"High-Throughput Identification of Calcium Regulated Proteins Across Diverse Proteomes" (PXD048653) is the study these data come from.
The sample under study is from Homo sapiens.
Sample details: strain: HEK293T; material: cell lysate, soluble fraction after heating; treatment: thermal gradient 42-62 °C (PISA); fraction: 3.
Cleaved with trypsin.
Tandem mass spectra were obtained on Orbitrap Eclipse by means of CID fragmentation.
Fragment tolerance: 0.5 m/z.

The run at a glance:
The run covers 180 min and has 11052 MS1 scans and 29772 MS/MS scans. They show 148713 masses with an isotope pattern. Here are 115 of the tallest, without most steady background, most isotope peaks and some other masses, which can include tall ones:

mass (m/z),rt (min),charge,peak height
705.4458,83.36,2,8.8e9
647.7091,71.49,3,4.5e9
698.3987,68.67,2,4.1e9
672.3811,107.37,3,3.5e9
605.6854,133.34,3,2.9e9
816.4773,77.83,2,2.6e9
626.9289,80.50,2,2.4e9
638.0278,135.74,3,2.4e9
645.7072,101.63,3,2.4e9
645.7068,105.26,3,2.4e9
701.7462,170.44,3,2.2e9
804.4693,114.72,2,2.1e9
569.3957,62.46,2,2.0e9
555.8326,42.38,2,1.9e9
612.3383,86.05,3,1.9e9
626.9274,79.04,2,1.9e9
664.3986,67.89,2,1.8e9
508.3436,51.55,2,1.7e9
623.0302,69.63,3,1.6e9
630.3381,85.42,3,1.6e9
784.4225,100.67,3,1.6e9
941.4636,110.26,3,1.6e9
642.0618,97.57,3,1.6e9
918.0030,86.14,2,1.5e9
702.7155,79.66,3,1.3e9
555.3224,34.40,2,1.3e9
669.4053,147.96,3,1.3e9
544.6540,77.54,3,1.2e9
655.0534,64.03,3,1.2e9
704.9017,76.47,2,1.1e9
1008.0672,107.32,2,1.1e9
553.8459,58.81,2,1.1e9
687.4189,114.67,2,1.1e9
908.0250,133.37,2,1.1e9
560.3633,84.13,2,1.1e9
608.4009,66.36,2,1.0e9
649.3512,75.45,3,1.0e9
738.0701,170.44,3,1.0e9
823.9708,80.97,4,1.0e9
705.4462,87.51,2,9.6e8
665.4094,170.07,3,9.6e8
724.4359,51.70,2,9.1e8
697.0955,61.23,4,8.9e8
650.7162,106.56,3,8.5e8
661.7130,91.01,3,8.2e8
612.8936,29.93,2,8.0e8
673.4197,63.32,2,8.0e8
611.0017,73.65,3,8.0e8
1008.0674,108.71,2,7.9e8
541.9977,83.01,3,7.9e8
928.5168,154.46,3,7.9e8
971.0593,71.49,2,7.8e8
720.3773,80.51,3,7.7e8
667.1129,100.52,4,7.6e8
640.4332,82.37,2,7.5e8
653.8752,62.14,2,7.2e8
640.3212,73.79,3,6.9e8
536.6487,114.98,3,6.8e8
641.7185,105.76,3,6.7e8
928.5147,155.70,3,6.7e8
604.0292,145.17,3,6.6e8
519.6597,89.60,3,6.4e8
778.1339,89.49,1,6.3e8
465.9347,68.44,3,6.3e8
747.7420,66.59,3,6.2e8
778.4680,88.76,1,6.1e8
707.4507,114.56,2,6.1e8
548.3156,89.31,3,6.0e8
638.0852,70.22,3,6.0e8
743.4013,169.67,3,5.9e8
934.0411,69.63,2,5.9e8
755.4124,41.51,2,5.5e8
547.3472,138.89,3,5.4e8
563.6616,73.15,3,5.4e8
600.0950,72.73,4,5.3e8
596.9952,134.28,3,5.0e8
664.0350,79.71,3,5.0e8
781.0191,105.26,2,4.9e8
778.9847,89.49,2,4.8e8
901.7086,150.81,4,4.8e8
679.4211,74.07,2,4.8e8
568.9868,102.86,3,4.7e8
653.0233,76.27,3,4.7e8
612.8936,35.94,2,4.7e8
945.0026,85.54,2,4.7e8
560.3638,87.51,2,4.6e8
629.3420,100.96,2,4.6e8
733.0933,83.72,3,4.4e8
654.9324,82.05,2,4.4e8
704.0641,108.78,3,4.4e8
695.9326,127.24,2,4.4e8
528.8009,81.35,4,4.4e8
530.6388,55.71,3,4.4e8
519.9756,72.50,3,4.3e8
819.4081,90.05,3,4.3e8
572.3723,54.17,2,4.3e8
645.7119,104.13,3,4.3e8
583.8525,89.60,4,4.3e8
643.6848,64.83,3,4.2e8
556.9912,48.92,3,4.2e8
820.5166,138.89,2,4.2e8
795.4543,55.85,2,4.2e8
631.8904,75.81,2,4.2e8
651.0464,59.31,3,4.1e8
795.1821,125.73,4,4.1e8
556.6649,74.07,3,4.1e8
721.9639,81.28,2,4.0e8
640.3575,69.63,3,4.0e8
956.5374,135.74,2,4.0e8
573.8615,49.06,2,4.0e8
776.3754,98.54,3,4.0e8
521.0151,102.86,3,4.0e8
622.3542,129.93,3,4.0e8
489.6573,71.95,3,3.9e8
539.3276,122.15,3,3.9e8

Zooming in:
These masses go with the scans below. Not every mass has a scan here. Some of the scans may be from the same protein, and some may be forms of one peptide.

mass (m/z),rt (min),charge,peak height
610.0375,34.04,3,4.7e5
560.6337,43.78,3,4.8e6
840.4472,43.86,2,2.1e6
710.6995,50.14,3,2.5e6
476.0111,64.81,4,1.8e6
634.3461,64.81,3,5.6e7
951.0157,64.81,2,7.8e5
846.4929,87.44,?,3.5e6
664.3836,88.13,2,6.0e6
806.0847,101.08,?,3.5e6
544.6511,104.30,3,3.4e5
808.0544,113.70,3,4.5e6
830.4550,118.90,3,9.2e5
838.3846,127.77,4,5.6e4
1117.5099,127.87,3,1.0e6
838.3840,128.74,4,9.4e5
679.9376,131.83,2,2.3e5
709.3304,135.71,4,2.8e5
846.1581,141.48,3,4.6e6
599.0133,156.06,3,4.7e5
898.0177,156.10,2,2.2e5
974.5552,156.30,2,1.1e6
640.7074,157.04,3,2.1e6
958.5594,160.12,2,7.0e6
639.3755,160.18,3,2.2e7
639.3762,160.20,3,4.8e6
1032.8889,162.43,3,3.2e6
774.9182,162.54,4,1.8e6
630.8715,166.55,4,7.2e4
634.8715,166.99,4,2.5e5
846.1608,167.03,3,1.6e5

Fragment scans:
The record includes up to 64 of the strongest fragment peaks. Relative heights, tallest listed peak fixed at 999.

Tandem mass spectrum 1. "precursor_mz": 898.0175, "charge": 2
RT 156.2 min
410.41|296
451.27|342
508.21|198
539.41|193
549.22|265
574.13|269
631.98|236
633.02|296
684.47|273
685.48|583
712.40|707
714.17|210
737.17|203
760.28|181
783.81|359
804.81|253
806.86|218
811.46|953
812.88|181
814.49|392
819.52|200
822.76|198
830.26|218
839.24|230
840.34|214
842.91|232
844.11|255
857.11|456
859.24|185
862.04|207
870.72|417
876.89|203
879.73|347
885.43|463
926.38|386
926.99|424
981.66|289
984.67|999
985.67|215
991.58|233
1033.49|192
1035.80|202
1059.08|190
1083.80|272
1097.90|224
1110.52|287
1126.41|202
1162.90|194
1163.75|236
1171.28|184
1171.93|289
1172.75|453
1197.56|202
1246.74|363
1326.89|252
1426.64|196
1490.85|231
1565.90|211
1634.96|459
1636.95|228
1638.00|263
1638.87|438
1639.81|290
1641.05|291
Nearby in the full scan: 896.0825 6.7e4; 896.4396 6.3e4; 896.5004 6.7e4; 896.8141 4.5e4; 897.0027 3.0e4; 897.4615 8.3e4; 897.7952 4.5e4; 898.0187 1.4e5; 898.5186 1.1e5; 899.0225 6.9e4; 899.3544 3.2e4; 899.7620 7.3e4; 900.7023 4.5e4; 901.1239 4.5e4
Interpreted peaks: 451.27 is y1; 685.48 is y3; 814.49 is y4; 885.43 is y5; 984.67 is y6; 1083.80 is y7; 1246.74 is y8; 549.22 is b2; 712.40 is b3; 811.46 is b4; 981.66 is b6; 1110.52 is b7; 1197.56 is b8; 684.47 is a3; 985.67 is y6 iso1
Match: [TMTpro]-PFYVVAESFK[TMTpro] - 99%

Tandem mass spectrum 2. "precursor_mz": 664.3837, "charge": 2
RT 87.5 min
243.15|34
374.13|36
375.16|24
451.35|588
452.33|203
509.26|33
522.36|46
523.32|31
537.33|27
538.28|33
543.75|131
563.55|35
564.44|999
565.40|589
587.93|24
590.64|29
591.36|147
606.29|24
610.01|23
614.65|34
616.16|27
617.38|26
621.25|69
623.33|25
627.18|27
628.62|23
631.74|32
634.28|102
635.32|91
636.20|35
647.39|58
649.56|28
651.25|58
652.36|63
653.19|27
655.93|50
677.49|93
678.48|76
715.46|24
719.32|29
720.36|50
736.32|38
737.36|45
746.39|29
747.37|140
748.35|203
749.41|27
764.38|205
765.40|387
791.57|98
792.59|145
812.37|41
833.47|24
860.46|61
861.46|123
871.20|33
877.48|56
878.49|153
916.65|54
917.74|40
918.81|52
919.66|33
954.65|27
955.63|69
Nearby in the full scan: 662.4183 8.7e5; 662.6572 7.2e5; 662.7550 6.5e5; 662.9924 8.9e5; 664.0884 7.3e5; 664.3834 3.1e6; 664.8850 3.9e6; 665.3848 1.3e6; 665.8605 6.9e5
Interpreted peaks: 451.35 is y1; 564.44 is y2; 677.49 is y3; 791.57 is y4; 954.65 is y5; 543.75 is y6²⁺; 243.15 is b2; 374.13 is b3; 537.33 is b4; 651.25 is b5; 764.38 is b6; 877.48 is b7; 634.28 is b5-NH3; 746.39 is b6-H2O; 747.37 is b6-NH3; 860.46 is b7-NH3; 509.26 is a4; 623.33 is a5; 452.33 is y1 iso1
Match: LEMYNILK[TMTpro] - 99%

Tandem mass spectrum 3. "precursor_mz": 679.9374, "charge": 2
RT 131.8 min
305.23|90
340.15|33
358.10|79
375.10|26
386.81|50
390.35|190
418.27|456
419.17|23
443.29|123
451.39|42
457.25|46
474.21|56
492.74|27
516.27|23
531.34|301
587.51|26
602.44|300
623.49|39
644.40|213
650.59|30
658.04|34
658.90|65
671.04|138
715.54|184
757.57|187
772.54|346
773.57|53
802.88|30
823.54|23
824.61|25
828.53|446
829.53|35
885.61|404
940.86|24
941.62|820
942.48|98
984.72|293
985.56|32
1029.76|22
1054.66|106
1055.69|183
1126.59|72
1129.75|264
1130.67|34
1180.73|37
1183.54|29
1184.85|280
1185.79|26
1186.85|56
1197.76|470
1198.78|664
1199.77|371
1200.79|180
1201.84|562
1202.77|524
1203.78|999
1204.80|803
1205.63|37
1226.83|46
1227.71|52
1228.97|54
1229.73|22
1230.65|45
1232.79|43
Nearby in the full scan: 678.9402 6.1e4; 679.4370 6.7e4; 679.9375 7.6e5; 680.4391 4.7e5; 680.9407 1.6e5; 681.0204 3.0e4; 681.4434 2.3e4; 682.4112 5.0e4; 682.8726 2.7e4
Interpreted peaks: 375.10 is y3; 474.21 is y4; 587.51 is y5; 644.40 is y6; 757.57 is y7; 828.53 is y8; 941.62 is y9; 418.27 is b1; 531.34 is b2; 602.44 is b3; 715.54 is b4; 772.54 is b5; 885.61 is b6; 984.72 is b7; 1055.69 is b8; 1184.85 is b9; 358.10 is y3-NH3; 457.25 is y4-NH3; 390.35 is a1; 671.04 is parent-H2O²⁺; 419.17 is b1 iso1; 773.57 is b5 iso1; 829.53 is y8 iso1; 942.48 is y9 iso1; 985.56 is b7 iso1; 1185.79 is b9 iso1
Match: [TMTpro]-LLALGLVAER - 99%

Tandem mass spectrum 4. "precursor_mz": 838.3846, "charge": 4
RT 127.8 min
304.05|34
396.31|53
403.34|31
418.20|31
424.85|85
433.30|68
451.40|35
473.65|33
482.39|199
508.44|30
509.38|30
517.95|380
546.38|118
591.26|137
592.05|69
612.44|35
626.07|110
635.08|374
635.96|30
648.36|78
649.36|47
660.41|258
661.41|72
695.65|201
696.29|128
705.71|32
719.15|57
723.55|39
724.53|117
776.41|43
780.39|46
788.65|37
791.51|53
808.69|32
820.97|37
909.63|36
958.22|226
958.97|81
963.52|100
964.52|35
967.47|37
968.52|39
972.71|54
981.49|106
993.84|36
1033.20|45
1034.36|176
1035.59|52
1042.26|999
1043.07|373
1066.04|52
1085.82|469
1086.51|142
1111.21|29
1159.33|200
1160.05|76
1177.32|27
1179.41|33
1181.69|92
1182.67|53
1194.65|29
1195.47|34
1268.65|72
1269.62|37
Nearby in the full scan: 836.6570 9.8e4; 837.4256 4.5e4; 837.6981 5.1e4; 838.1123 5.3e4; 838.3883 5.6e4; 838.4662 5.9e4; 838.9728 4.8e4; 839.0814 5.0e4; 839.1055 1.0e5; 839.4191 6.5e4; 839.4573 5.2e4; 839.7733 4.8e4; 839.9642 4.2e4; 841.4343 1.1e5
Interpreted peaks: 403.34 is y3; 648.36 is y5; 967.47 is y8; 1195.47 is y10; 695.65 is y12²⁺; 909.63 is y17²⁺; 958.22 is y18²⁺; 1042.26 is y20²⁺; 1085.82 is y21²⁺; 1159.33 is y22²⁺; 1194.65 is y23²⁺; 433.30 is b2; 546.38 is b3; 660.41 is b4; 791.51 is b5; 424.85 is b6²⁺; 963.52 is b7; 482.39 is b7²⁺; 517.95 is b8²⁺; 1181.69 is b9; 591.26 is b9²⁺; 1268.65 is b10; 635.08 is b10²⁺; 981.49 is b18²⁺; 661.41 is b4 iso1; 964.52 is b7 iso1; 1182.67 is b9 iso1; 1269.62 is b10 iso1
Match: [TMTpro]-GAINMGDAFSPAPAGN[Deamidated]QGPPPMMGMNMNNR - 35%; or [TMTpro]-GAINMGDAFSPAPAGNQGPPPMMGMN[Deamidated]MNNR - 25%; or [TMTpro]-GAINMGDAFSPAPAGNQ[Deamidated]GPPPMMGMNMNNR - 15%; or [TMTpro]-GAINMGDAFSPAPAGNQGPPPMMGMNMNN[Deamidated]R - 10%
The fragments leave the site open.

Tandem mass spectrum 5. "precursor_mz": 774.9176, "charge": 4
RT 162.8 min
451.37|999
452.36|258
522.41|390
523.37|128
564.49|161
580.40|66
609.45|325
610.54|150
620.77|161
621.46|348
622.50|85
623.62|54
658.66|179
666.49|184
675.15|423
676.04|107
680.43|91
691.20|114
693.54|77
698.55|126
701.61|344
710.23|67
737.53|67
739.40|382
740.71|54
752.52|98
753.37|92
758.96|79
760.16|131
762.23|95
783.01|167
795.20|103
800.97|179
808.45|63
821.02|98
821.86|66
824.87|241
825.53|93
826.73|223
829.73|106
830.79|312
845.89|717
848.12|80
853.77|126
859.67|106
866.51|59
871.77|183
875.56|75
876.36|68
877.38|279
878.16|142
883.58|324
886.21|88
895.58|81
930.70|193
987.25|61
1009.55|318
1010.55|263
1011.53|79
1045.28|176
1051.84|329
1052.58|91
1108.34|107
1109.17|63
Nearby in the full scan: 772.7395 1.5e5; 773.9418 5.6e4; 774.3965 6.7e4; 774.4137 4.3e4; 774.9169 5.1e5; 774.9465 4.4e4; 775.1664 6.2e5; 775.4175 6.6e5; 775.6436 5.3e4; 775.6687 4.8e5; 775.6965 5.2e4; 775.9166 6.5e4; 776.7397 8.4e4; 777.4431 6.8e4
Interpreted peaks: 451.37 is y1; 522.41 is y2; 609.45 is y3; 680.43 is y4; 737.53 is y5; 826.73 is y13²⁺; 580.40 is b2; 693.54 is b3; 808.45 is b4; 895.58 is b5; 1009.55 is b6; 829.73 is b12²⁺; 886.21 is b13²⁺; 987.25 is y16-H2O²⁺; 452.36 is y1 iso1; 523.37 is y2 iso1; 610.54 is y3 iso1
Match: [TMTpro]-QFIDSNPNQPLVILEMESGASAK[TMTpro] - 99%

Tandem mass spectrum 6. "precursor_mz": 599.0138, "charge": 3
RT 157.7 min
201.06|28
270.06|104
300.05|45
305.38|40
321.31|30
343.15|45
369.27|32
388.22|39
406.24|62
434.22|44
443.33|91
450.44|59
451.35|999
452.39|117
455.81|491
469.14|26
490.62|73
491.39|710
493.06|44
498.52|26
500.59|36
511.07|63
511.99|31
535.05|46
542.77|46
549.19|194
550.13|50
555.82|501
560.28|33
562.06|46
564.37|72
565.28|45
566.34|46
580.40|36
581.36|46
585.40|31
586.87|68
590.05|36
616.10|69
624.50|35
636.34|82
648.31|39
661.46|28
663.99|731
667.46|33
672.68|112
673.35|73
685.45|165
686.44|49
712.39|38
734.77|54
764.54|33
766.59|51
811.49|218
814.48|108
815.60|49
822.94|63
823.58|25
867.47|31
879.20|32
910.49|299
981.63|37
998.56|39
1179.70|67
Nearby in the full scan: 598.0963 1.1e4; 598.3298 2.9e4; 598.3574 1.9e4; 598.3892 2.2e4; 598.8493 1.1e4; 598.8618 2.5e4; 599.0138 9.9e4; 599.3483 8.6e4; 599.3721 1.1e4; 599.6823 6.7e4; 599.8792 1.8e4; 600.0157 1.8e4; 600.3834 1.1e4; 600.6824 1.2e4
Same neutral mass as scan 1, in a different charge state, but 2 min later. Recurring here: that scan's b2, b3, b4, b6, y1, y3 and y4.
Interpreted peaks: 451.35 is y1; 685.45 is y3; 814.48 is y4; 443.33 is y5²⁺; 549.19 is b2; 712.39 is b3; 811.49 is b4; 910.49 is b5; 455.81 is b5²⁺; 981.63 is b6; 491.39 is b6²⁺; 555.82 is b7²⁺; 672.68 is b9²⁺; 580.40 is y2-H2O; 581.36 is y2-NH3; 667.46 is y3-H2O; 867.47 is y5-H2O; 1179.70 is b8-H2O; 663.99 is b9-H2O²⁺; 452.39 is y1 iso1; 550.13 is b2 iso1; 686.44 is y3 iso1; 815.60 is y4 iso1
Match: [TMTpro]-PFYVVAESFK[TMTpro] - 99%

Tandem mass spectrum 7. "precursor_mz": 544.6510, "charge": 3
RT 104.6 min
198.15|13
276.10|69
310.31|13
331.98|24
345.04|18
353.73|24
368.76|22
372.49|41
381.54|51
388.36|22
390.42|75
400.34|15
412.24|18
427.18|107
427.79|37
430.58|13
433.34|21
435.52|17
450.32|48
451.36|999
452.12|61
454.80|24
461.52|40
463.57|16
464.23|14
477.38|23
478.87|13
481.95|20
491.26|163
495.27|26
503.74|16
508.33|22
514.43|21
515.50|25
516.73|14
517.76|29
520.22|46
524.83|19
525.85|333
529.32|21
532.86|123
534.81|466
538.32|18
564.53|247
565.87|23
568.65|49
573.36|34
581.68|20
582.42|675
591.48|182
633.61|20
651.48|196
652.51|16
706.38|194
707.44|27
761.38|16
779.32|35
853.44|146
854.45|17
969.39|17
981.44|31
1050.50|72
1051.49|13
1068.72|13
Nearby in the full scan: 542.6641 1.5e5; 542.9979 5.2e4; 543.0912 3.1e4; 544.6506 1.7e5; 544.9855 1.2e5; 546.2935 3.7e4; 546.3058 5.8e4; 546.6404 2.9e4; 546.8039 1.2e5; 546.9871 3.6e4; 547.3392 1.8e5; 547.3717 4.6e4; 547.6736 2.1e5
Interpreted peaks: 451.36 is y1; 564.53 is y2; 651.48 is y3; 390.42 is y4²⁺; 520.22 is b2; 706.38 is b3; 853.44 is b4; 427.18 is b4²⁺; 981.44 is b5; 491.26 is b5²⁺; 534.81 is b6²⁺; 1050.50 is b6-H2O; 525.85 is b6-H2O²⁺; 582.42 is b7-H2O²⁺; 591.48 is b7²⁺ or y7-H2O²⁺; 652.51 is y3 iso1; 707.44 is b3 iso1; 854.45 is b4 iso1; 1051.49 is b6-H2O iso1
Match: [TMTpro]-QSWFQSLK[TMTpro] - 99%

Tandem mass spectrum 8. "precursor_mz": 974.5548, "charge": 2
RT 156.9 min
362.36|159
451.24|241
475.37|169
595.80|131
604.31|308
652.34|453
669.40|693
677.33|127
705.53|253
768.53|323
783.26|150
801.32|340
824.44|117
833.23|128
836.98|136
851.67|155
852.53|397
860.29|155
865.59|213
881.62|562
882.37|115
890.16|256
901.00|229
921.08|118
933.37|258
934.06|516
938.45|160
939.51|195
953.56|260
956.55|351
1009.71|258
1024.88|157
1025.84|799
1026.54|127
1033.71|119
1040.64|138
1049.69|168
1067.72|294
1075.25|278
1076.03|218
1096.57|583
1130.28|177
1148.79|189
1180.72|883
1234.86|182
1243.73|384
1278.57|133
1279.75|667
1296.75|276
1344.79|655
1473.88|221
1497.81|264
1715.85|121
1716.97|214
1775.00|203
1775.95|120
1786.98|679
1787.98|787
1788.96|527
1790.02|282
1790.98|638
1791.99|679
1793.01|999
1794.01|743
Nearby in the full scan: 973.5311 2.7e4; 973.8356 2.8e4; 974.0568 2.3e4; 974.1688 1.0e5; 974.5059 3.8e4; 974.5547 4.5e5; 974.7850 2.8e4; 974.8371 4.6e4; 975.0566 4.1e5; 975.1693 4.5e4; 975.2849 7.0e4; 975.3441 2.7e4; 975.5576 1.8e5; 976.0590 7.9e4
Interpreted peaks: 451.24 is y1; 669.40 is y2; 768.53 is y3; 881.62 is y4; 1009.71 is y5; 1096.57 is y6; 1243.73 is y7; 1344.79 is y8; 1473.88 is y9; 362.36 is b1; 475.37 is b2; 604.31 is b3; 705.53 is b4; 852.53 is b5; 939.51 is b6; 1067.72 is b7; 1180.72 is b8; 1279.75 is b9; 1497.81 is b10; 1049.69 is b7-H2O
Match: [TMTpro]-GLETFSQLVW[Dioxidation]K[TMTpro] - 90%

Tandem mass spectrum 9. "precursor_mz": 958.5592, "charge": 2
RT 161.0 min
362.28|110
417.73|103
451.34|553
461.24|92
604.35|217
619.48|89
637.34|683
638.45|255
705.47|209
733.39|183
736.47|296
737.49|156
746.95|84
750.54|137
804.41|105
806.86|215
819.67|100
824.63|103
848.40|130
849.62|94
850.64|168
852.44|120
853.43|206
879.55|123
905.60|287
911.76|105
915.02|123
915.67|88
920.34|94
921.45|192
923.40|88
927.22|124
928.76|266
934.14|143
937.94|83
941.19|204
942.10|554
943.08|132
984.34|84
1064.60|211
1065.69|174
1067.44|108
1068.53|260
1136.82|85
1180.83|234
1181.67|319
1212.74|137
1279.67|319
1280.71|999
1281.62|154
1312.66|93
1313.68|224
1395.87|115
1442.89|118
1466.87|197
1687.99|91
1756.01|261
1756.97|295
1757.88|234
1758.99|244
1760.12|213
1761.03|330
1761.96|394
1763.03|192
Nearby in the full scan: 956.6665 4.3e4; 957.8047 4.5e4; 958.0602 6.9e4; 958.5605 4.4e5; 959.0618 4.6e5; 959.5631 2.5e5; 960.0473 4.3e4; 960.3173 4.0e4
Compared with scan 8, this peptide measures about 31.99 Da lighter. Shared peaks include scan 8's b1, b3, b4, b5, b7, b9 and y1. Moved by the same mass: scan 8's y2 to 637.34, y3 to 736.47, y6 to 1064.60, y8 to 1312.66.
Interpreted peaks: 451.34 is y1; 637.34 is y2; 736.47 is y3; 1064.60 is y6; 1312.66 is y8; 362.28 is b1; 604.35 is b3; 705.47 is b4; 852.44 is b5; 1067.44 is b7; 1279.67 is b9; 619.48 is y2-H2O; 921.45 is b6-H2O; 638.45 is y2 iso1; 737.49 is y3 iso1; 1065.69 is y6 iso1
Match: [TMTpro]-GLETFSQLVWK[TMTpro] - 99%

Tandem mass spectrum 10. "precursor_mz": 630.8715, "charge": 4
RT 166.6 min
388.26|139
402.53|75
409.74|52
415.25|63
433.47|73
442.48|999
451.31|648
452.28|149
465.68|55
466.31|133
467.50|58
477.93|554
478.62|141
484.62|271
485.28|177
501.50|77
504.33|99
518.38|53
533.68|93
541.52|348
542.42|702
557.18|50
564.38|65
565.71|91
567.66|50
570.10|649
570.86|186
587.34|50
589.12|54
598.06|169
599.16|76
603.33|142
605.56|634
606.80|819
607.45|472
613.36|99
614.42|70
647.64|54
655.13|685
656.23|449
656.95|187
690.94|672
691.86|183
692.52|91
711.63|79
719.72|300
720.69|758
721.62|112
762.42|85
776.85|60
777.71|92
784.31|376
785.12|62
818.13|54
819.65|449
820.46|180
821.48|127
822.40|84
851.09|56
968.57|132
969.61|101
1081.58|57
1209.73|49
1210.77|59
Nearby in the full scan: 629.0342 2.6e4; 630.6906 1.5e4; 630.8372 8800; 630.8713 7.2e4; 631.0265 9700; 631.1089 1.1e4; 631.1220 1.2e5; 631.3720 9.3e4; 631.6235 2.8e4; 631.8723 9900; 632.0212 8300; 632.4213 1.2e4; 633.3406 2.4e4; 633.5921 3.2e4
Interpreted peaks: 451.31 is y1; 442.48 is y2²⁺; 477.93 is y3²⁺; 542.42 is y4²⁺; 606.80 is y5²⁺; 720.69 is y8²⁺; 776.85 is y9²⁺; 504.33 is b2; 603.33 is b3; 968.57 is b6; 1081.58 is b7; 541.52 is b7²⁺; 570.10 is b8²⁺; 1209.73 is b9; 605.56 is b9²⁺; 655.13 is b10²⁺; 719.72 is b11²⁺; 784.31 is b12²⁺; 819.65 is b13²⁺; 452.28 is y1 iso1; 969.61 is b6 iso1
Match: [TMTpro]-QAVSMFLGAVEEAK[TMTpro]K[TMTpro] - 99%

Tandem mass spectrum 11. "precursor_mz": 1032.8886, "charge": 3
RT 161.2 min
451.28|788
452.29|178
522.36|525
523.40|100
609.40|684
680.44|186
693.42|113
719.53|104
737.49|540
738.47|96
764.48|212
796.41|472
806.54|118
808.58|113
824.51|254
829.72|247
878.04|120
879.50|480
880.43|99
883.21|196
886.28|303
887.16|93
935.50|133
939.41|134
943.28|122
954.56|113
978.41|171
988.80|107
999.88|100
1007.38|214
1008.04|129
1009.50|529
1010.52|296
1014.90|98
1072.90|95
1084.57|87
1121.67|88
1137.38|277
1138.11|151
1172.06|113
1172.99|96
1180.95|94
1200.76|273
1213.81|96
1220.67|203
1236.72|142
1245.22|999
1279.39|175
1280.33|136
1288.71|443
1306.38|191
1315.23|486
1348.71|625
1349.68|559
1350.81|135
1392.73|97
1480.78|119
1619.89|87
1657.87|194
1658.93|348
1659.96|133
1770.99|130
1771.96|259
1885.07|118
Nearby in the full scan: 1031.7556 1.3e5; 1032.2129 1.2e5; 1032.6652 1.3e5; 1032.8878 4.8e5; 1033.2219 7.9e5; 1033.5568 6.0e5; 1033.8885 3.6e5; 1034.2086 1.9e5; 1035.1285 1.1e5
Same neutral mass as scan 5, at another charge, but 2 min earlier. Shared peaks include scan 5's b6, b12²⁺, b13²⁺, y1, y2, y3, y4 and y5.
Interpreted peaks: 451.28 is y1; 522.36 is y2; 609.40 is y3; 680.44 is y4; 737.49 is y5; 824.51 is y6; 1084.57 is y8; 939.41 is y15²⁺; 693.42 is b3; 808.58 is b4; 1009.50 is b6; 1220.67 is b8; 1348.71 is b9; 1657.87 is b12; 829.72 is b12²⁺; 1770.99 is b13; 886.28 is b13²⁺; 1007.38 is b15²⁺; 1072.90 is b16²⁺; 1137.38 is b17²⁺; 1180.95 is b18²⁺; 719.53 is y5-H2O; 935.50 is y7-H2O; 1279.39 is b21-H2O²⁺; 452.29 is y1 iso1; 523.40 is y2 iso1; 738.47 is y5 iso1; 1010.52 is b6 iso1; 1349.68 is b9 iso1
Match: [TMTpro]-QFIDSNPNQPLVILEMESGASAK[TMTpro] - 99%

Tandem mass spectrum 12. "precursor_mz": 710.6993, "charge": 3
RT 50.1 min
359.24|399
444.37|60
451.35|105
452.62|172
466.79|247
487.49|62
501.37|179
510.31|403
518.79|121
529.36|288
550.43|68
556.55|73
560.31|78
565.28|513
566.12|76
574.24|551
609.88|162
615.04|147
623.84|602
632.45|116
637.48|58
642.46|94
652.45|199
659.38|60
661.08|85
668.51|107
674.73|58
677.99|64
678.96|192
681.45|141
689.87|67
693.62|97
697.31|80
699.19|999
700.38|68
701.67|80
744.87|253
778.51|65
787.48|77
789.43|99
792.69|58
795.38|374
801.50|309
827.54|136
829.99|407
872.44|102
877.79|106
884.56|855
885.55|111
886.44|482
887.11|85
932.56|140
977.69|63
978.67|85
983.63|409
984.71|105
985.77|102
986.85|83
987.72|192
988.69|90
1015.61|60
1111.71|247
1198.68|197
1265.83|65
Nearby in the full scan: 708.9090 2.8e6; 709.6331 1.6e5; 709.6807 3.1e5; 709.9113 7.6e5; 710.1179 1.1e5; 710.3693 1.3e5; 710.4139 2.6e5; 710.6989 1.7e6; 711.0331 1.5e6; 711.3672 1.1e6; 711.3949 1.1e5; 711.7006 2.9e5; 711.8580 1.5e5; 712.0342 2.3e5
Interpreted peaks: 359.24 is y3; 529.36 is y5; 642.46 is y6; 827.54 is y8; 884.56 is y9; 983.63 is y10; 1111.71 is y11; 556.55 is y11²⁺; 1198.68 is y12; 668.51 is y13²⁺; 550.43 is b2; 795.38 is b4; 932.56 is b5; 466.79 is b5²⁺; 510.31 is b6²⁺; 574.24 is b7²⁺; 623.84 is b8²⁺; 652.45 is b9²⁺; 744.87 is b11²⁺; 801.50 is b12²⁺; 829.99 is b13²⁺; 886.44 is b14²⁺; 978.67 is b16²⁺; 659.38 is y13-H2O²⁺; 615.04 is b8-H2O²⁺; 681.45 is b3 or y7-H2O; 885.55 is y9 iso1; 984.71 is y10 iso1
Match: [TMTpro]-NMMNHSQVGQGIGIPSR - 99%

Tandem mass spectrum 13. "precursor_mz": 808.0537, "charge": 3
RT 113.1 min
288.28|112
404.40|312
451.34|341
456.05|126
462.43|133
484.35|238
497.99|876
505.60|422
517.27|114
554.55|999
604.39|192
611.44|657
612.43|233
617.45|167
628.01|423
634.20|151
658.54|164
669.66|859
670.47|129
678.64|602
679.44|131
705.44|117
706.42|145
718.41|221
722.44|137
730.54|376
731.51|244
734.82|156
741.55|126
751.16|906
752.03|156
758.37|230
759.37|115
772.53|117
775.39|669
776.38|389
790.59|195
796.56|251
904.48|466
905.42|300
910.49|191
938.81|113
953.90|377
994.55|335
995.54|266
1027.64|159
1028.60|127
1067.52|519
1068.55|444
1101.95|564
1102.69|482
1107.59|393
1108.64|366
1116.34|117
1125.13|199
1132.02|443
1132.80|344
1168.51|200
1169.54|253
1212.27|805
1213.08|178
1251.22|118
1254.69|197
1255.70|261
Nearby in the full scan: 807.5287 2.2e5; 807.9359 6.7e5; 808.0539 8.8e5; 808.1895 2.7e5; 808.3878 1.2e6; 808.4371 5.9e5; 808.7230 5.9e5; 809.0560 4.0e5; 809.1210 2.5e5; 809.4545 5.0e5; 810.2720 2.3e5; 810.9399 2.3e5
Interpreted peaks: 288.28 is y2; 517.27 is y4; 604.39 is y5; 718.41 is y6; 775.39 is y7; 904.48 is y8; 1067.52 is y9; 1168.51 is y10; 658.54 is y11²⁺; 705.44 is b4; 462.43 is b5²⁺; 994.55 is b6; 1107.59 is b7; 1254.69 is b8; 678.64 is b9²⁺; 953.90 is b14²⁺; 758.37 is y7-NH3; 741.55 is y13-H2O²⁺; 759.37 is y7-NH3 iso1; 776.38 is y7 iso1; 905.42 is y8 iso1; 995.54 is b6 iso1; 1068.55 is y9 iso1
Match: [TMTpro]-SPTDW[Dioxidation]ALFTYEGNSNDIR - 85%

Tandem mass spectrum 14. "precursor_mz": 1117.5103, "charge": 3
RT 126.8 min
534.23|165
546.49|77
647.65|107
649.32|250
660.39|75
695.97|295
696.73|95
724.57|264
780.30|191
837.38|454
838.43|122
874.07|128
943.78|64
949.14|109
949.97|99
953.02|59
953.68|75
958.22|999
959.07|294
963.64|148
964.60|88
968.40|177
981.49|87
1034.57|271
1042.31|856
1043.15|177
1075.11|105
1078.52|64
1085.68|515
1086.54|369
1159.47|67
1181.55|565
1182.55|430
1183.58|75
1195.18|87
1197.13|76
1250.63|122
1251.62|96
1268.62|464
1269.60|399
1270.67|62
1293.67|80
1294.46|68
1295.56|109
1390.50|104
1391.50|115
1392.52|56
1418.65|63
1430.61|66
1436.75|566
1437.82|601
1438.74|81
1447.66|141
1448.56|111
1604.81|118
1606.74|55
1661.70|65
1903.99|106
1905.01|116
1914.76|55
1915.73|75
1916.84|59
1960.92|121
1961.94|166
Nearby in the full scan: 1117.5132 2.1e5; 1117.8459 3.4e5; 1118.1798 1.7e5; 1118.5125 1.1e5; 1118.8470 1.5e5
Interpreted peaks: 534.23 is y4; 649.32 is y5; 780.30 is y6; 837.38 is y7; 968.40 is y8; 1293.67 is y11; 1390.50 is y12; 695.97 is y12²⁺; 1447.66 is y13; 724.57 is y13²⁺; 874.07 is y16²⁺; 1914.76 is y18; 958.22 is y18²⁺; 1042.31 is y20²⁺; 1085.68 is y21²⁺; 1159.47 is y22²⁺; 546.49 is b3; 660.39 is b4; 963.64 is b7; 1034.57 is b8; 1181.55 is b9; 1268.62 is b10; 1436.75 is b12; 1604.81 is b14; 1903.99 is b17; 1960.92 is b18; 1078.52 is b20²⁺; 1430.61 is y13-NH3; 1250.63 is b10-H2O; 1418.65 is b12-H2O; 943.78 is b17-H2O²⁺; 838.43 is y7 iso1; 964.60 is b7 iso1; 1182.55 is b9 iso1; 1269.60 is b10 iso1; 1437.82 is b12 iso1; 1448.56 is y13 iso1; 1905.01 is b17 iso1; 1915.73 is y18 iso1; 1961.94 is b18 iso1
Match: [TMTpro]-GAINMGDAFSPAPAGNQGPPPMMGMN[Deamidated]MNNR - 80%; or [TMTpro]-GAINMGDAFSPAPAGNQGPPPMMGMNMNN[Deamidated]R - 10%; or [TMTpro]-GAINMGDAFSPAPAGNQGPPPMMGMNMN[Deamidated]NR - 10%
The fragments leave the site open.

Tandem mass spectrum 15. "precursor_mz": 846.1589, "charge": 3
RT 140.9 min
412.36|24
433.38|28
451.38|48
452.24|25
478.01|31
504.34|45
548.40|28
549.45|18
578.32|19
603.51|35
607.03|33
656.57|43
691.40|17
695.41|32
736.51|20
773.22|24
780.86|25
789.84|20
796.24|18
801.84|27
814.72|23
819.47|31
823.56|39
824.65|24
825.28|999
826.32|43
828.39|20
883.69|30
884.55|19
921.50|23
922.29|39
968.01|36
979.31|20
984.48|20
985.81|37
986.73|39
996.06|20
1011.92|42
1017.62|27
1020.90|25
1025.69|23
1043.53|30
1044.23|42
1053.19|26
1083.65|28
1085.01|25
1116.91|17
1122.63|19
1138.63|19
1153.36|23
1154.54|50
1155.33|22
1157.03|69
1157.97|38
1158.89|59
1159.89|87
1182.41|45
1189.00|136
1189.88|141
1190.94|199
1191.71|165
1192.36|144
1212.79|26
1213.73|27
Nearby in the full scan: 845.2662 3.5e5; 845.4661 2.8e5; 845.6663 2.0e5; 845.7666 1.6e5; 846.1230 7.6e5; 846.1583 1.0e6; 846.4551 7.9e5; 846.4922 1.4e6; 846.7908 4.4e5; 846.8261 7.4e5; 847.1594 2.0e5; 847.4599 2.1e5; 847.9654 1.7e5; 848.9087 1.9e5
Against scan 10, the neutral mass is about 16.00 Da heavier. The peaks in common include scan 10's b2, b3 and y1.
Interpreted peaks: 451.38 is y1; 883.69 is y2; 1083.65 is y4; 1212.79 is y5; 504.34 is b2; 603.51 is b3; 1154.54 is b8; 884.55 is y2 iso1
Match: [TMTpro]-QAVSM[Oxidation]FLGAVEEAK[TMTpro]K[TMTpro] - 90%

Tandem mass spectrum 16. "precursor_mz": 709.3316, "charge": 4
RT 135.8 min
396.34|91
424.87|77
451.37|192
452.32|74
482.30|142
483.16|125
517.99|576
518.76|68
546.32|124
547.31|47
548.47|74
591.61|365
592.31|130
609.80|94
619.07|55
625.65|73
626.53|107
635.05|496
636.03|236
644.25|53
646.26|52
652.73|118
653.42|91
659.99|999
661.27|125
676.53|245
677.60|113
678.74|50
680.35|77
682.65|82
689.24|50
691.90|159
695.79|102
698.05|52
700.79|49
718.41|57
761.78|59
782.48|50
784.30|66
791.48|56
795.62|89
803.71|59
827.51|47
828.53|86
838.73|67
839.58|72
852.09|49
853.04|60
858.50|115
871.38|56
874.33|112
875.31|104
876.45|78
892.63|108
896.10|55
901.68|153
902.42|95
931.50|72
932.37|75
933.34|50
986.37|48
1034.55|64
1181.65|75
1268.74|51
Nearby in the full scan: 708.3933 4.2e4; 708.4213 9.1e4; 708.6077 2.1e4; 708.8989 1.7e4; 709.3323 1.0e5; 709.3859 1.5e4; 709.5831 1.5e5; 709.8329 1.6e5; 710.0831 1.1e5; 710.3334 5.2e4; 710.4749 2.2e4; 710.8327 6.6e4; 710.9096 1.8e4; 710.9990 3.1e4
Interpreted peaks: 680.35 is y6; 874.33 is y8; 931.50 is y9; 546.32 is b3; 791.48 is b5; 396.34 is b5²⁺; 482.30 is b7²⁺; 1034.55 is b8; 1181.65 is b9; 591.61 is b9²⁺; 1268.74 is b10; 635.05 is b10²⁺; 517.99 is b8²⁺ or a3; 547.31 is b3 iso1
Match: [TMTpro]-GAINMGDAFSPAPAGNQGPPPMMGMN - 90%

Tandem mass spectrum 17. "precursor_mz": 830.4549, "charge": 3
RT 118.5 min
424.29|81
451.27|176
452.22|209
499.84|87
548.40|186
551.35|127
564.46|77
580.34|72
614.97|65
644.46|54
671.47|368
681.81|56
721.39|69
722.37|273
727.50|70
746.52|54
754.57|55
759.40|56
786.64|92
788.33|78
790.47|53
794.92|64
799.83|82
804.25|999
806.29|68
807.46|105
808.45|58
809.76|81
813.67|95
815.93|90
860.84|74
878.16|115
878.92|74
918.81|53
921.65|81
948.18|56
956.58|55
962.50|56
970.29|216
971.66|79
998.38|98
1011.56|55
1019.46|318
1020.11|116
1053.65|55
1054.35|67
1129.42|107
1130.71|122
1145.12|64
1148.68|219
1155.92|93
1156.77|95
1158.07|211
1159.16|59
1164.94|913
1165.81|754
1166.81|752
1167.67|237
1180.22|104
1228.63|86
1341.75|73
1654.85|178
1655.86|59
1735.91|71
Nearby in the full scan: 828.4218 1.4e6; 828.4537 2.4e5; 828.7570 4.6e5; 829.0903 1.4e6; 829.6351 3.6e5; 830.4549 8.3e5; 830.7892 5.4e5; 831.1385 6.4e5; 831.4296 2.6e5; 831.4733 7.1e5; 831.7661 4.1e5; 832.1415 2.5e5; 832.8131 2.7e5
Interpreted peaks: 754.57 is y3; 499.84 is y5²⁺; 564.46 is y6²⁺; 1228.63 is y7; 614.97 is y7²⁺; 1341.75 is y8; 671.47 is y8²⁺; 1654.85 is y11; 970.29 is y14²⁺; 1019.46 is y15²⁺; 452.22 is b1; 551.35 is b2; 722.37 is b4; 1148.68 is b8; 681.81 is b10²⁺; 746.52 is b11²⁺; 1735.91 is b13; 1158.07 is b15²⁺; 424.29 is a1; 580.34 is a3; 807.46 is a5; 1655.86 is y11 iso1
Match: [TMTpro]-FVGNLPTDITEEDFK[TMTpro]R - 99%

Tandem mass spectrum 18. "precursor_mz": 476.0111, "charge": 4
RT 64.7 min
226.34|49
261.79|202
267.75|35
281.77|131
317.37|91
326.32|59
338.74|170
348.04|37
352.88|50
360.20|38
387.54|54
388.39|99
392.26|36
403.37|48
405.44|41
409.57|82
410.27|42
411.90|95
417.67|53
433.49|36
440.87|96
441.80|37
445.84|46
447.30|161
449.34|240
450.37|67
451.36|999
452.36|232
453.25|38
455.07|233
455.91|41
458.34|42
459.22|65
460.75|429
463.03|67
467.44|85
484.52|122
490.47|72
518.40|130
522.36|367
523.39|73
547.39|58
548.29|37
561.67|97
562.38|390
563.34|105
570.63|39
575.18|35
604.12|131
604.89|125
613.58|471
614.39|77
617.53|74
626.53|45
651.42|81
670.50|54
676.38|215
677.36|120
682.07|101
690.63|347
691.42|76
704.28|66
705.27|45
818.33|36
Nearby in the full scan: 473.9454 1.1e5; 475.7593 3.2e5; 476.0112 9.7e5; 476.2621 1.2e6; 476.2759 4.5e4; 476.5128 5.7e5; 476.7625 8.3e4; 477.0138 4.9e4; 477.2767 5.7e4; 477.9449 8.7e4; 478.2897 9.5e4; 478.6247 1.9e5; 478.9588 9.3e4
Interpreted peaks: 451.36 is y1; 522.36 is y2; 261.79 is y2²⁺; 651.42 is y3; 613.58 is y8²⁺; 670.50 is y9²⁺; 392.26 is b1; 449.34 is b2; 562.38 is b3; 676.38 is b4; 338.74 is b4²⁺; 460.75 is b6²⁺; 518.40 is b7²⁺; 561.67 is b8²⁺; 690.63 is b10²⁺; 450.37 is b2 iso1; 452.36 is y1 iso1; 523.39 is y2 iso1; 563.34 is b3 iso1; 677.36 is b4 iso1
Match: [TMTpro]-SGINPFDSQEAK[TMTpro] - 99%

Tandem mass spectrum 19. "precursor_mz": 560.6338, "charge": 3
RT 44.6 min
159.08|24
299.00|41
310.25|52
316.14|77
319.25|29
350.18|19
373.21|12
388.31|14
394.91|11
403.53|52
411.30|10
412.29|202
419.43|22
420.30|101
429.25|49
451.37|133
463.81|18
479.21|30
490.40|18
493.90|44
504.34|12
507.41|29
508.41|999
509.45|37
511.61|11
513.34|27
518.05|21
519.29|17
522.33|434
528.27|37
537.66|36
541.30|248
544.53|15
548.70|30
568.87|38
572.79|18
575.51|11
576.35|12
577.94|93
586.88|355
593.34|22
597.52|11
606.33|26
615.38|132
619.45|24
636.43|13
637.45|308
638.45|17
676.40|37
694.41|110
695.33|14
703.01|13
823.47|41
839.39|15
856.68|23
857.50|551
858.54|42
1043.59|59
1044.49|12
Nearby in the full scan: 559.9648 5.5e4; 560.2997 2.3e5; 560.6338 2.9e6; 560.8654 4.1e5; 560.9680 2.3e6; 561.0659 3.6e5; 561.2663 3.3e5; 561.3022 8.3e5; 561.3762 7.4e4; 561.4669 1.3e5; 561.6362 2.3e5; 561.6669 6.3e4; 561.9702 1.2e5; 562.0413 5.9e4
Interpreted peaks: 451.37 is y1; 508.41 is y2; 637.45 is y3; 319.25 is y3²⁺; 823.47 is y4; 412.29 is y4²⁺; 493.90 is y5²⁺; 419.43 is b1; 593.34 is b3; 694.41 is b4; 857.50 is b5; 429.25 is b5²⁺; 1043.59 is b6; 522.33 is b6²⁺; 586.88 is b7²⁺; 615.38 is b8²⁺; 619.45 is y3-H2O; 676.40 is b4-H2O; 420.30 is b5-H2O²⁺; 513.34 is b6-H2O²⁺; 577.94 is b7-H2O²⁺; 606.33 is b8-H2O²⁺; 159.08 is imm W; 509.45 is y2 iso1; 638.45 is y3 iso1; 695.33 is b4 iso1; 858.54 is b5 iso1; 1044.49 is b6 iso1
Match: [TMTpro]-NSSTYWEGK[TMTpro] - 99%

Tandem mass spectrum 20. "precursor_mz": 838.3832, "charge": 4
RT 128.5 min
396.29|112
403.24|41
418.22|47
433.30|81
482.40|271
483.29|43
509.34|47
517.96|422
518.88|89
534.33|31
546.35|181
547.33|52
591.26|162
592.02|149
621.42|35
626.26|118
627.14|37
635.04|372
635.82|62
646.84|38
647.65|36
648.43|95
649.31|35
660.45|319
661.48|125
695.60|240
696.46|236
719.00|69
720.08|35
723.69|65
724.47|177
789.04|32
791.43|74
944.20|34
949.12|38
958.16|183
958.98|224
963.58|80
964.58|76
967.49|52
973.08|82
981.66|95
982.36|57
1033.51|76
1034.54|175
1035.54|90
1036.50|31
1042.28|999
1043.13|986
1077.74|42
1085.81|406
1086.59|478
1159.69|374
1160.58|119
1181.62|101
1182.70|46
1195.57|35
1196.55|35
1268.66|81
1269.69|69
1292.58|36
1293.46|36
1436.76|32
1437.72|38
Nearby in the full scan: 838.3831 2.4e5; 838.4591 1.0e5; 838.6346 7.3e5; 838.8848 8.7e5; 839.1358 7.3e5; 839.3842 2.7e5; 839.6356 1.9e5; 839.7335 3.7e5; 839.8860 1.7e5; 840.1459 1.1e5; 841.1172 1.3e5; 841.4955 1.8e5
Relative to scan 16, the neutral mass is about 516.21 Da heavier. The peaks in common include scan 16's b3, b5, b5²⁺, b7²⁺, b8, b9, b10 and b10²⁺.
Interpreted peaks: 403.24 is y3; 534.33 is y4; 648.43 is y5; 967.49 is y8; 1195.57 is y10; 1292.58 is y11; 646.84 is y11²⁺; 695.60 is y12²⁺; 958.16 is y18²⁺; 1042.28 is y20²⁺; 1085.81 is y21²⁺; 433.30 is b2; 546.35 is b3; 660.45 is b4; 791.43 is b5; 396.29 is b5²⁺; 963.58 is b7; 482.40 is b7²⁺; 1034.54 is b8; 517.96 is b8²⁺; 1181.62 is b9; 1268.66 is b10; 635.04 is b10²⁺; 1436.76 is b12; 981.66 is b18²⁺; 547.33 is b3 iso1; 649.31 is y5 iso1; 661.48 is b4 iso1; 1035.54 is b8 iso1; 1182.70 is b9 iso1; 1269.69 is b10 iso1; 1293.46 is y11 iso1
Match: [TMTpro]-GAINMGDAFSPAPAGN[Deamidated]QGPPPMMGMNMNNR - 70%; or [TMTpro]-GAINMGDAFSPAPAGNQ[Deamidated]GPPPMMGMNMNNR - 20%
The fragments leave the site open.

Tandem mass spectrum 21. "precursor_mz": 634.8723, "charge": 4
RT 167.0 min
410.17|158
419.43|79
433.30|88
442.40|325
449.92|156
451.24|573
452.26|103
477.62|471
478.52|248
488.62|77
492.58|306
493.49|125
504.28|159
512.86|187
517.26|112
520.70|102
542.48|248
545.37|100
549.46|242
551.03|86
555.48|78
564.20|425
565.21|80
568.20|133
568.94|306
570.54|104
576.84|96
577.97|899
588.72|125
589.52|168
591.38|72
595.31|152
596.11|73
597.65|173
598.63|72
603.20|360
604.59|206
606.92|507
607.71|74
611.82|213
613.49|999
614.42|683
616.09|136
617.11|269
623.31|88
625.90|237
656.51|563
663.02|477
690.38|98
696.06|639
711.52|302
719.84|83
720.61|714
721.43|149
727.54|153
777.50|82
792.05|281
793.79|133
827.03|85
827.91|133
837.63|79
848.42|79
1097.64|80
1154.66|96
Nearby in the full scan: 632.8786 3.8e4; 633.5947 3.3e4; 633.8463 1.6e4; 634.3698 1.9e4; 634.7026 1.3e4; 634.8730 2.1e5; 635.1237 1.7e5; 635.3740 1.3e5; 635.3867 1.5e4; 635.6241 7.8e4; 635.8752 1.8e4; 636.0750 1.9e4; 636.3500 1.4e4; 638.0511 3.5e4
The same neutral mass as scan 15, at another charge, but 26 min later. Shared peaks include scan 15's b2, b3, b8 and y1.
Interpreted peaks: 451.24 is y1; 442.40 is y2²⁺; 542.48 is y4²⁺; 606.92 is y5²⁺; 656.51 is y6²⁺; 720.61 is y8²⁺; 433.30 is b1; 504.28 is b2; 603.20 is b3; 690.38 is b4; 837.63 is b5; 419.43 is b5²⁺; 1097.64 is b7; 549.46 is b7²⁺; 1154.66 is b8; 577.97 is b8²⁺; 613.49 is b9²⁺; 663.02 is b10²⁺; 727.54 is b11²⁺; 792.05 is b12²⁺; 827.91 is b13²⁺; 568.94 is b8-H2O²⁺; 452.26 is y1 iso1
Match: [TMTpro]-QAVSM[Oxidation]FLGAVEEAK[TMTpro]K[TMTpro] - 99%

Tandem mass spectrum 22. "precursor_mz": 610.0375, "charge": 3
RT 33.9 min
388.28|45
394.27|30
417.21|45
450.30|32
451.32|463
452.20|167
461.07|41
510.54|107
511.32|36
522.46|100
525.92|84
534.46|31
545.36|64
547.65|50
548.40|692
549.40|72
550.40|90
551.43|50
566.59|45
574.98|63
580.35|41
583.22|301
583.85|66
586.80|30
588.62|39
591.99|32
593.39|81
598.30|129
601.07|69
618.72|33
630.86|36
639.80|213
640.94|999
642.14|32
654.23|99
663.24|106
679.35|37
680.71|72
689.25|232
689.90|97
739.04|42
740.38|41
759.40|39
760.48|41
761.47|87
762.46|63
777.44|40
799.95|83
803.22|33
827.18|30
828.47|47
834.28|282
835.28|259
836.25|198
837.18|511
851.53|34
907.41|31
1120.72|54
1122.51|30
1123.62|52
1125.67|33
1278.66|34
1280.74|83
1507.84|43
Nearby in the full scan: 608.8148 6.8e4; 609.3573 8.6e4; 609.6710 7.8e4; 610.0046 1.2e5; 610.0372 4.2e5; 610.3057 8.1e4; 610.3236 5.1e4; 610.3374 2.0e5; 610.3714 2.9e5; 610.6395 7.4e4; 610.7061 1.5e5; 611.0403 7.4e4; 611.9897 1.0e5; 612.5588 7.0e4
Interpreted peaks: 451.32 is y1; 548.40 is y2; 663.24 is y3; 907.41 is y5; 525.92 is b4²⁺; 583.22 is b5²⁺; 1280.74 is b6; 640.94 is b6²⁺; 689.25 is b7²⁺; 761.47 is y4-NH3; 452.20 is y1 iso1; 549.40 is y2 iso1
Match: [TMTpro]-ALK[TMTpro]EDDPK[TMTpro] - 98%

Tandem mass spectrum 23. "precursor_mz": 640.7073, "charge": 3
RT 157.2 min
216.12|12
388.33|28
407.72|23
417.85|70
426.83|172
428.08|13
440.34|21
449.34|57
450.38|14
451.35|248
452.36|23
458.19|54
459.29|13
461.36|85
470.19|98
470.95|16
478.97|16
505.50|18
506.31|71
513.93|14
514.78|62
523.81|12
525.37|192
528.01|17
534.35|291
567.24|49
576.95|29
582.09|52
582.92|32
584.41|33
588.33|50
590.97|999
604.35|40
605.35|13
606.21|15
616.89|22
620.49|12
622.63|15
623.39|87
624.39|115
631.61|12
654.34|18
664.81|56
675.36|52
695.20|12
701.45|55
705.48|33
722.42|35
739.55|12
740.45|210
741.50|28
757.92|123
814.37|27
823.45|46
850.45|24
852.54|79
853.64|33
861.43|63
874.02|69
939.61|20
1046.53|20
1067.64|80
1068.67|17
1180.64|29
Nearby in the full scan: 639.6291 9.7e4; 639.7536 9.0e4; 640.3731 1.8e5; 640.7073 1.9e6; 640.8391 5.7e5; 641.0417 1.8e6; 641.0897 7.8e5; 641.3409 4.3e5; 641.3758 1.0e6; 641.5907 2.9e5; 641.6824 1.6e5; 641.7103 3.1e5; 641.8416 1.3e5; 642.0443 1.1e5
Compared with scan 9, the neutral mass is about 4.00 Da heavier. The peaks in common include scan 9's b3, b4, b5, b7 and y1. Shifted by that mass: scan 9's y3 to 740.45.
Interpreted peaks: 451.35 is y1; 740.45 is y3; 604.35 is b3; 705.48 is b4; 852.54 is b5; 426.83 is b5²⁺; 470.19 is b6²⁺; 1067.64 is b7; 534.35 is b7²⁺; 1180.64 is b8; 590.97 is b8²⁺; 623.39 is y2-H2O; 624.39 is y2-NH3; 722.42 is y3-H2O; 417.85 is b5-H2O²⁺; 461.36 is b6-H2O²⁺; 525.37 is b7-H2O²⁺; 452.36 is y1 iso1; 605.35 is b3 iso1; 741.50 is y3 iso1
Match: [TMTpro]-GLETFSQLVW[Trp->Kynurenin]K[TMTpro] - 90%

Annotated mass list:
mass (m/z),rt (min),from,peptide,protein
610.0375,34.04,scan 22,[TMTpro]-ALK[TMTpro]EDDPK[TMTpro],COPS2
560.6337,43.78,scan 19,[TMTpro]-NSSTYWEGK[TMTpro],TARS1
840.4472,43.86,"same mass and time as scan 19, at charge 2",[TMTpro]-NSSTYWEGK[TMTpro],TARS1
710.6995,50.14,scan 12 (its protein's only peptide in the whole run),[TMTpro]-NMMNHSQVGQGIGIPSR,CNOT2 (rests on one peptide)
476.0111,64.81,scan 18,[TMTpro]-SGINPFDSQEAK[TMTpro],COPS2
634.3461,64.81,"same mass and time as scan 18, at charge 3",[TMTpro]-SGINPFDSQEAK[TMTpro],COPS2
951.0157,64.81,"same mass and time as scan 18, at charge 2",[TMTpro]-SGINPFDSQEAK[TMTpro],COPS2
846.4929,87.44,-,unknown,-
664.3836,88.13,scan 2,LEMYNILK[TMTpro],TARS1
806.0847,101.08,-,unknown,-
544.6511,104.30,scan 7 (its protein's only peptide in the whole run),[TMTpro]-QSWFQSLK[TMTpro],FAM185A (rests on one peptide)
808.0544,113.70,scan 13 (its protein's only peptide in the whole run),[TMTpro]-SPTDW[Dioxidation]ALFTYEGNSNDIR,DBNL (rests on one peptide)
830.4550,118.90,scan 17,[TMTpro]-FVGNLPTDITEEDFK[TMTpro]R,PSPC1
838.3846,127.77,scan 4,[TMTpro]-GAINMGDAFSPAPAGN[Deamidated]QGPPPMMGMNMNNR (site uncertain),PSPC1
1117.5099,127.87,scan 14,[TMTpro]-GAINMGDAFSPAPAGNQGPPPMMGMN[Deamidated]MNNR (site uncertain),PSPC1
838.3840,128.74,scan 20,[TMTpro]-GAINMGDAFSPAPAGN[Deamidated]QGPPPMMGMNMNNR (site uncertain),PSPC1
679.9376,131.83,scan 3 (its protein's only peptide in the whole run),[TMTpro]-LLALGLVAER,TIMELESS (rests on one peptide)
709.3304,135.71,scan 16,[TMTpro]-GAINMGDAFSPAPAGNQGPPPMMGMN,PSPC1
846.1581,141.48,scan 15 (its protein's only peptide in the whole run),[TMTpro]-QAVSM[Oxidation]FLGAVEEAK[TMTpro]K[TMTpro],ALDH7A1 (rests on one peptide)
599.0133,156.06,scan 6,[TMTpro]-PFYVVAESFK[TMTpro],EIF2B1
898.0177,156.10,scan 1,[TMTpro]-PFYVVAESFK[TMTpro],EIF2B1
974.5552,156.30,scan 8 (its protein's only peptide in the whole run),[TMTpro]-GLETFSQLVW[Dioxidation]K[TMTpro],HEXA (rests on one peptide)
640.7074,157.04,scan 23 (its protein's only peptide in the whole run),[TMTpro]-GLETFSQLVW[Trp->Kynurenin]K[TMTpro],HEXA (rests on one peptide)
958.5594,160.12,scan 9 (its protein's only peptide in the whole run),[TMTpro]-GLETFSQLVWK[TMTpro],HEXA (rests on one peptide)
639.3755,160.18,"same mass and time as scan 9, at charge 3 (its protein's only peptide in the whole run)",[TMTpro]-GLETFSQLVWK[TMTpro],HEXA (rests on one peptide)
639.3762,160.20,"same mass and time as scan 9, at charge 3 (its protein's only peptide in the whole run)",[TMTpro]-GLETFSQLVWK[TMTpro],HEXA (rests on one peptide)
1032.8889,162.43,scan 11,[TMTpro]-QFIDSNPNQPLVILEMESGASAK[TMTpro],AARS1
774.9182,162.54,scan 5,[TMTpro]-QFIDSNPNQPLVILEMESGASAK[TMTpro],AARS1
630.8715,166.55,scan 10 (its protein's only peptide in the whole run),[TMTpro]-QAVSMFLGAVEEAK[TMTpro]K[TMTpro],ALDH7A1 (rests on one peptide)
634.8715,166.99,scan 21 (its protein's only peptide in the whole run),[TMTpro]-QAVSM[Oxidation]FLGAVEEAK[TMTpro]K[TMTpro],ALDH7A1 (rests on one peptide)
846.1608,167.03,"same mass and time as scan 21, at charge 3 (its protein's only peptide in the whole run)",[TMTpro]-QAVSM[Oxidation]FLGAVEEAK[TMTpro]K[TMTpro],ALDH7A1 (rests on one peptide)

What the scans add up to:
- Scans 2 and 19: 2 peptides of Threonine--tRNA ligase 1, cytoplasmic (TARS1, P26639). These scans cover residues 58-65 and 280-288 of its 723 residues.
- Scans 4, 14, 16, 17 and 20: 3 peptides of Paraspeckle component 1 (PSPC1, Q8WXF1). These scans cover residues 85-100 and 400-429 of its 523 residues.
- Scans 18 and 22: 2 peptides of COP9 signalosome complex subunit 2 (COPS2, P61201). These scans cover residues 41-48 and 289-300 of its 443 residues.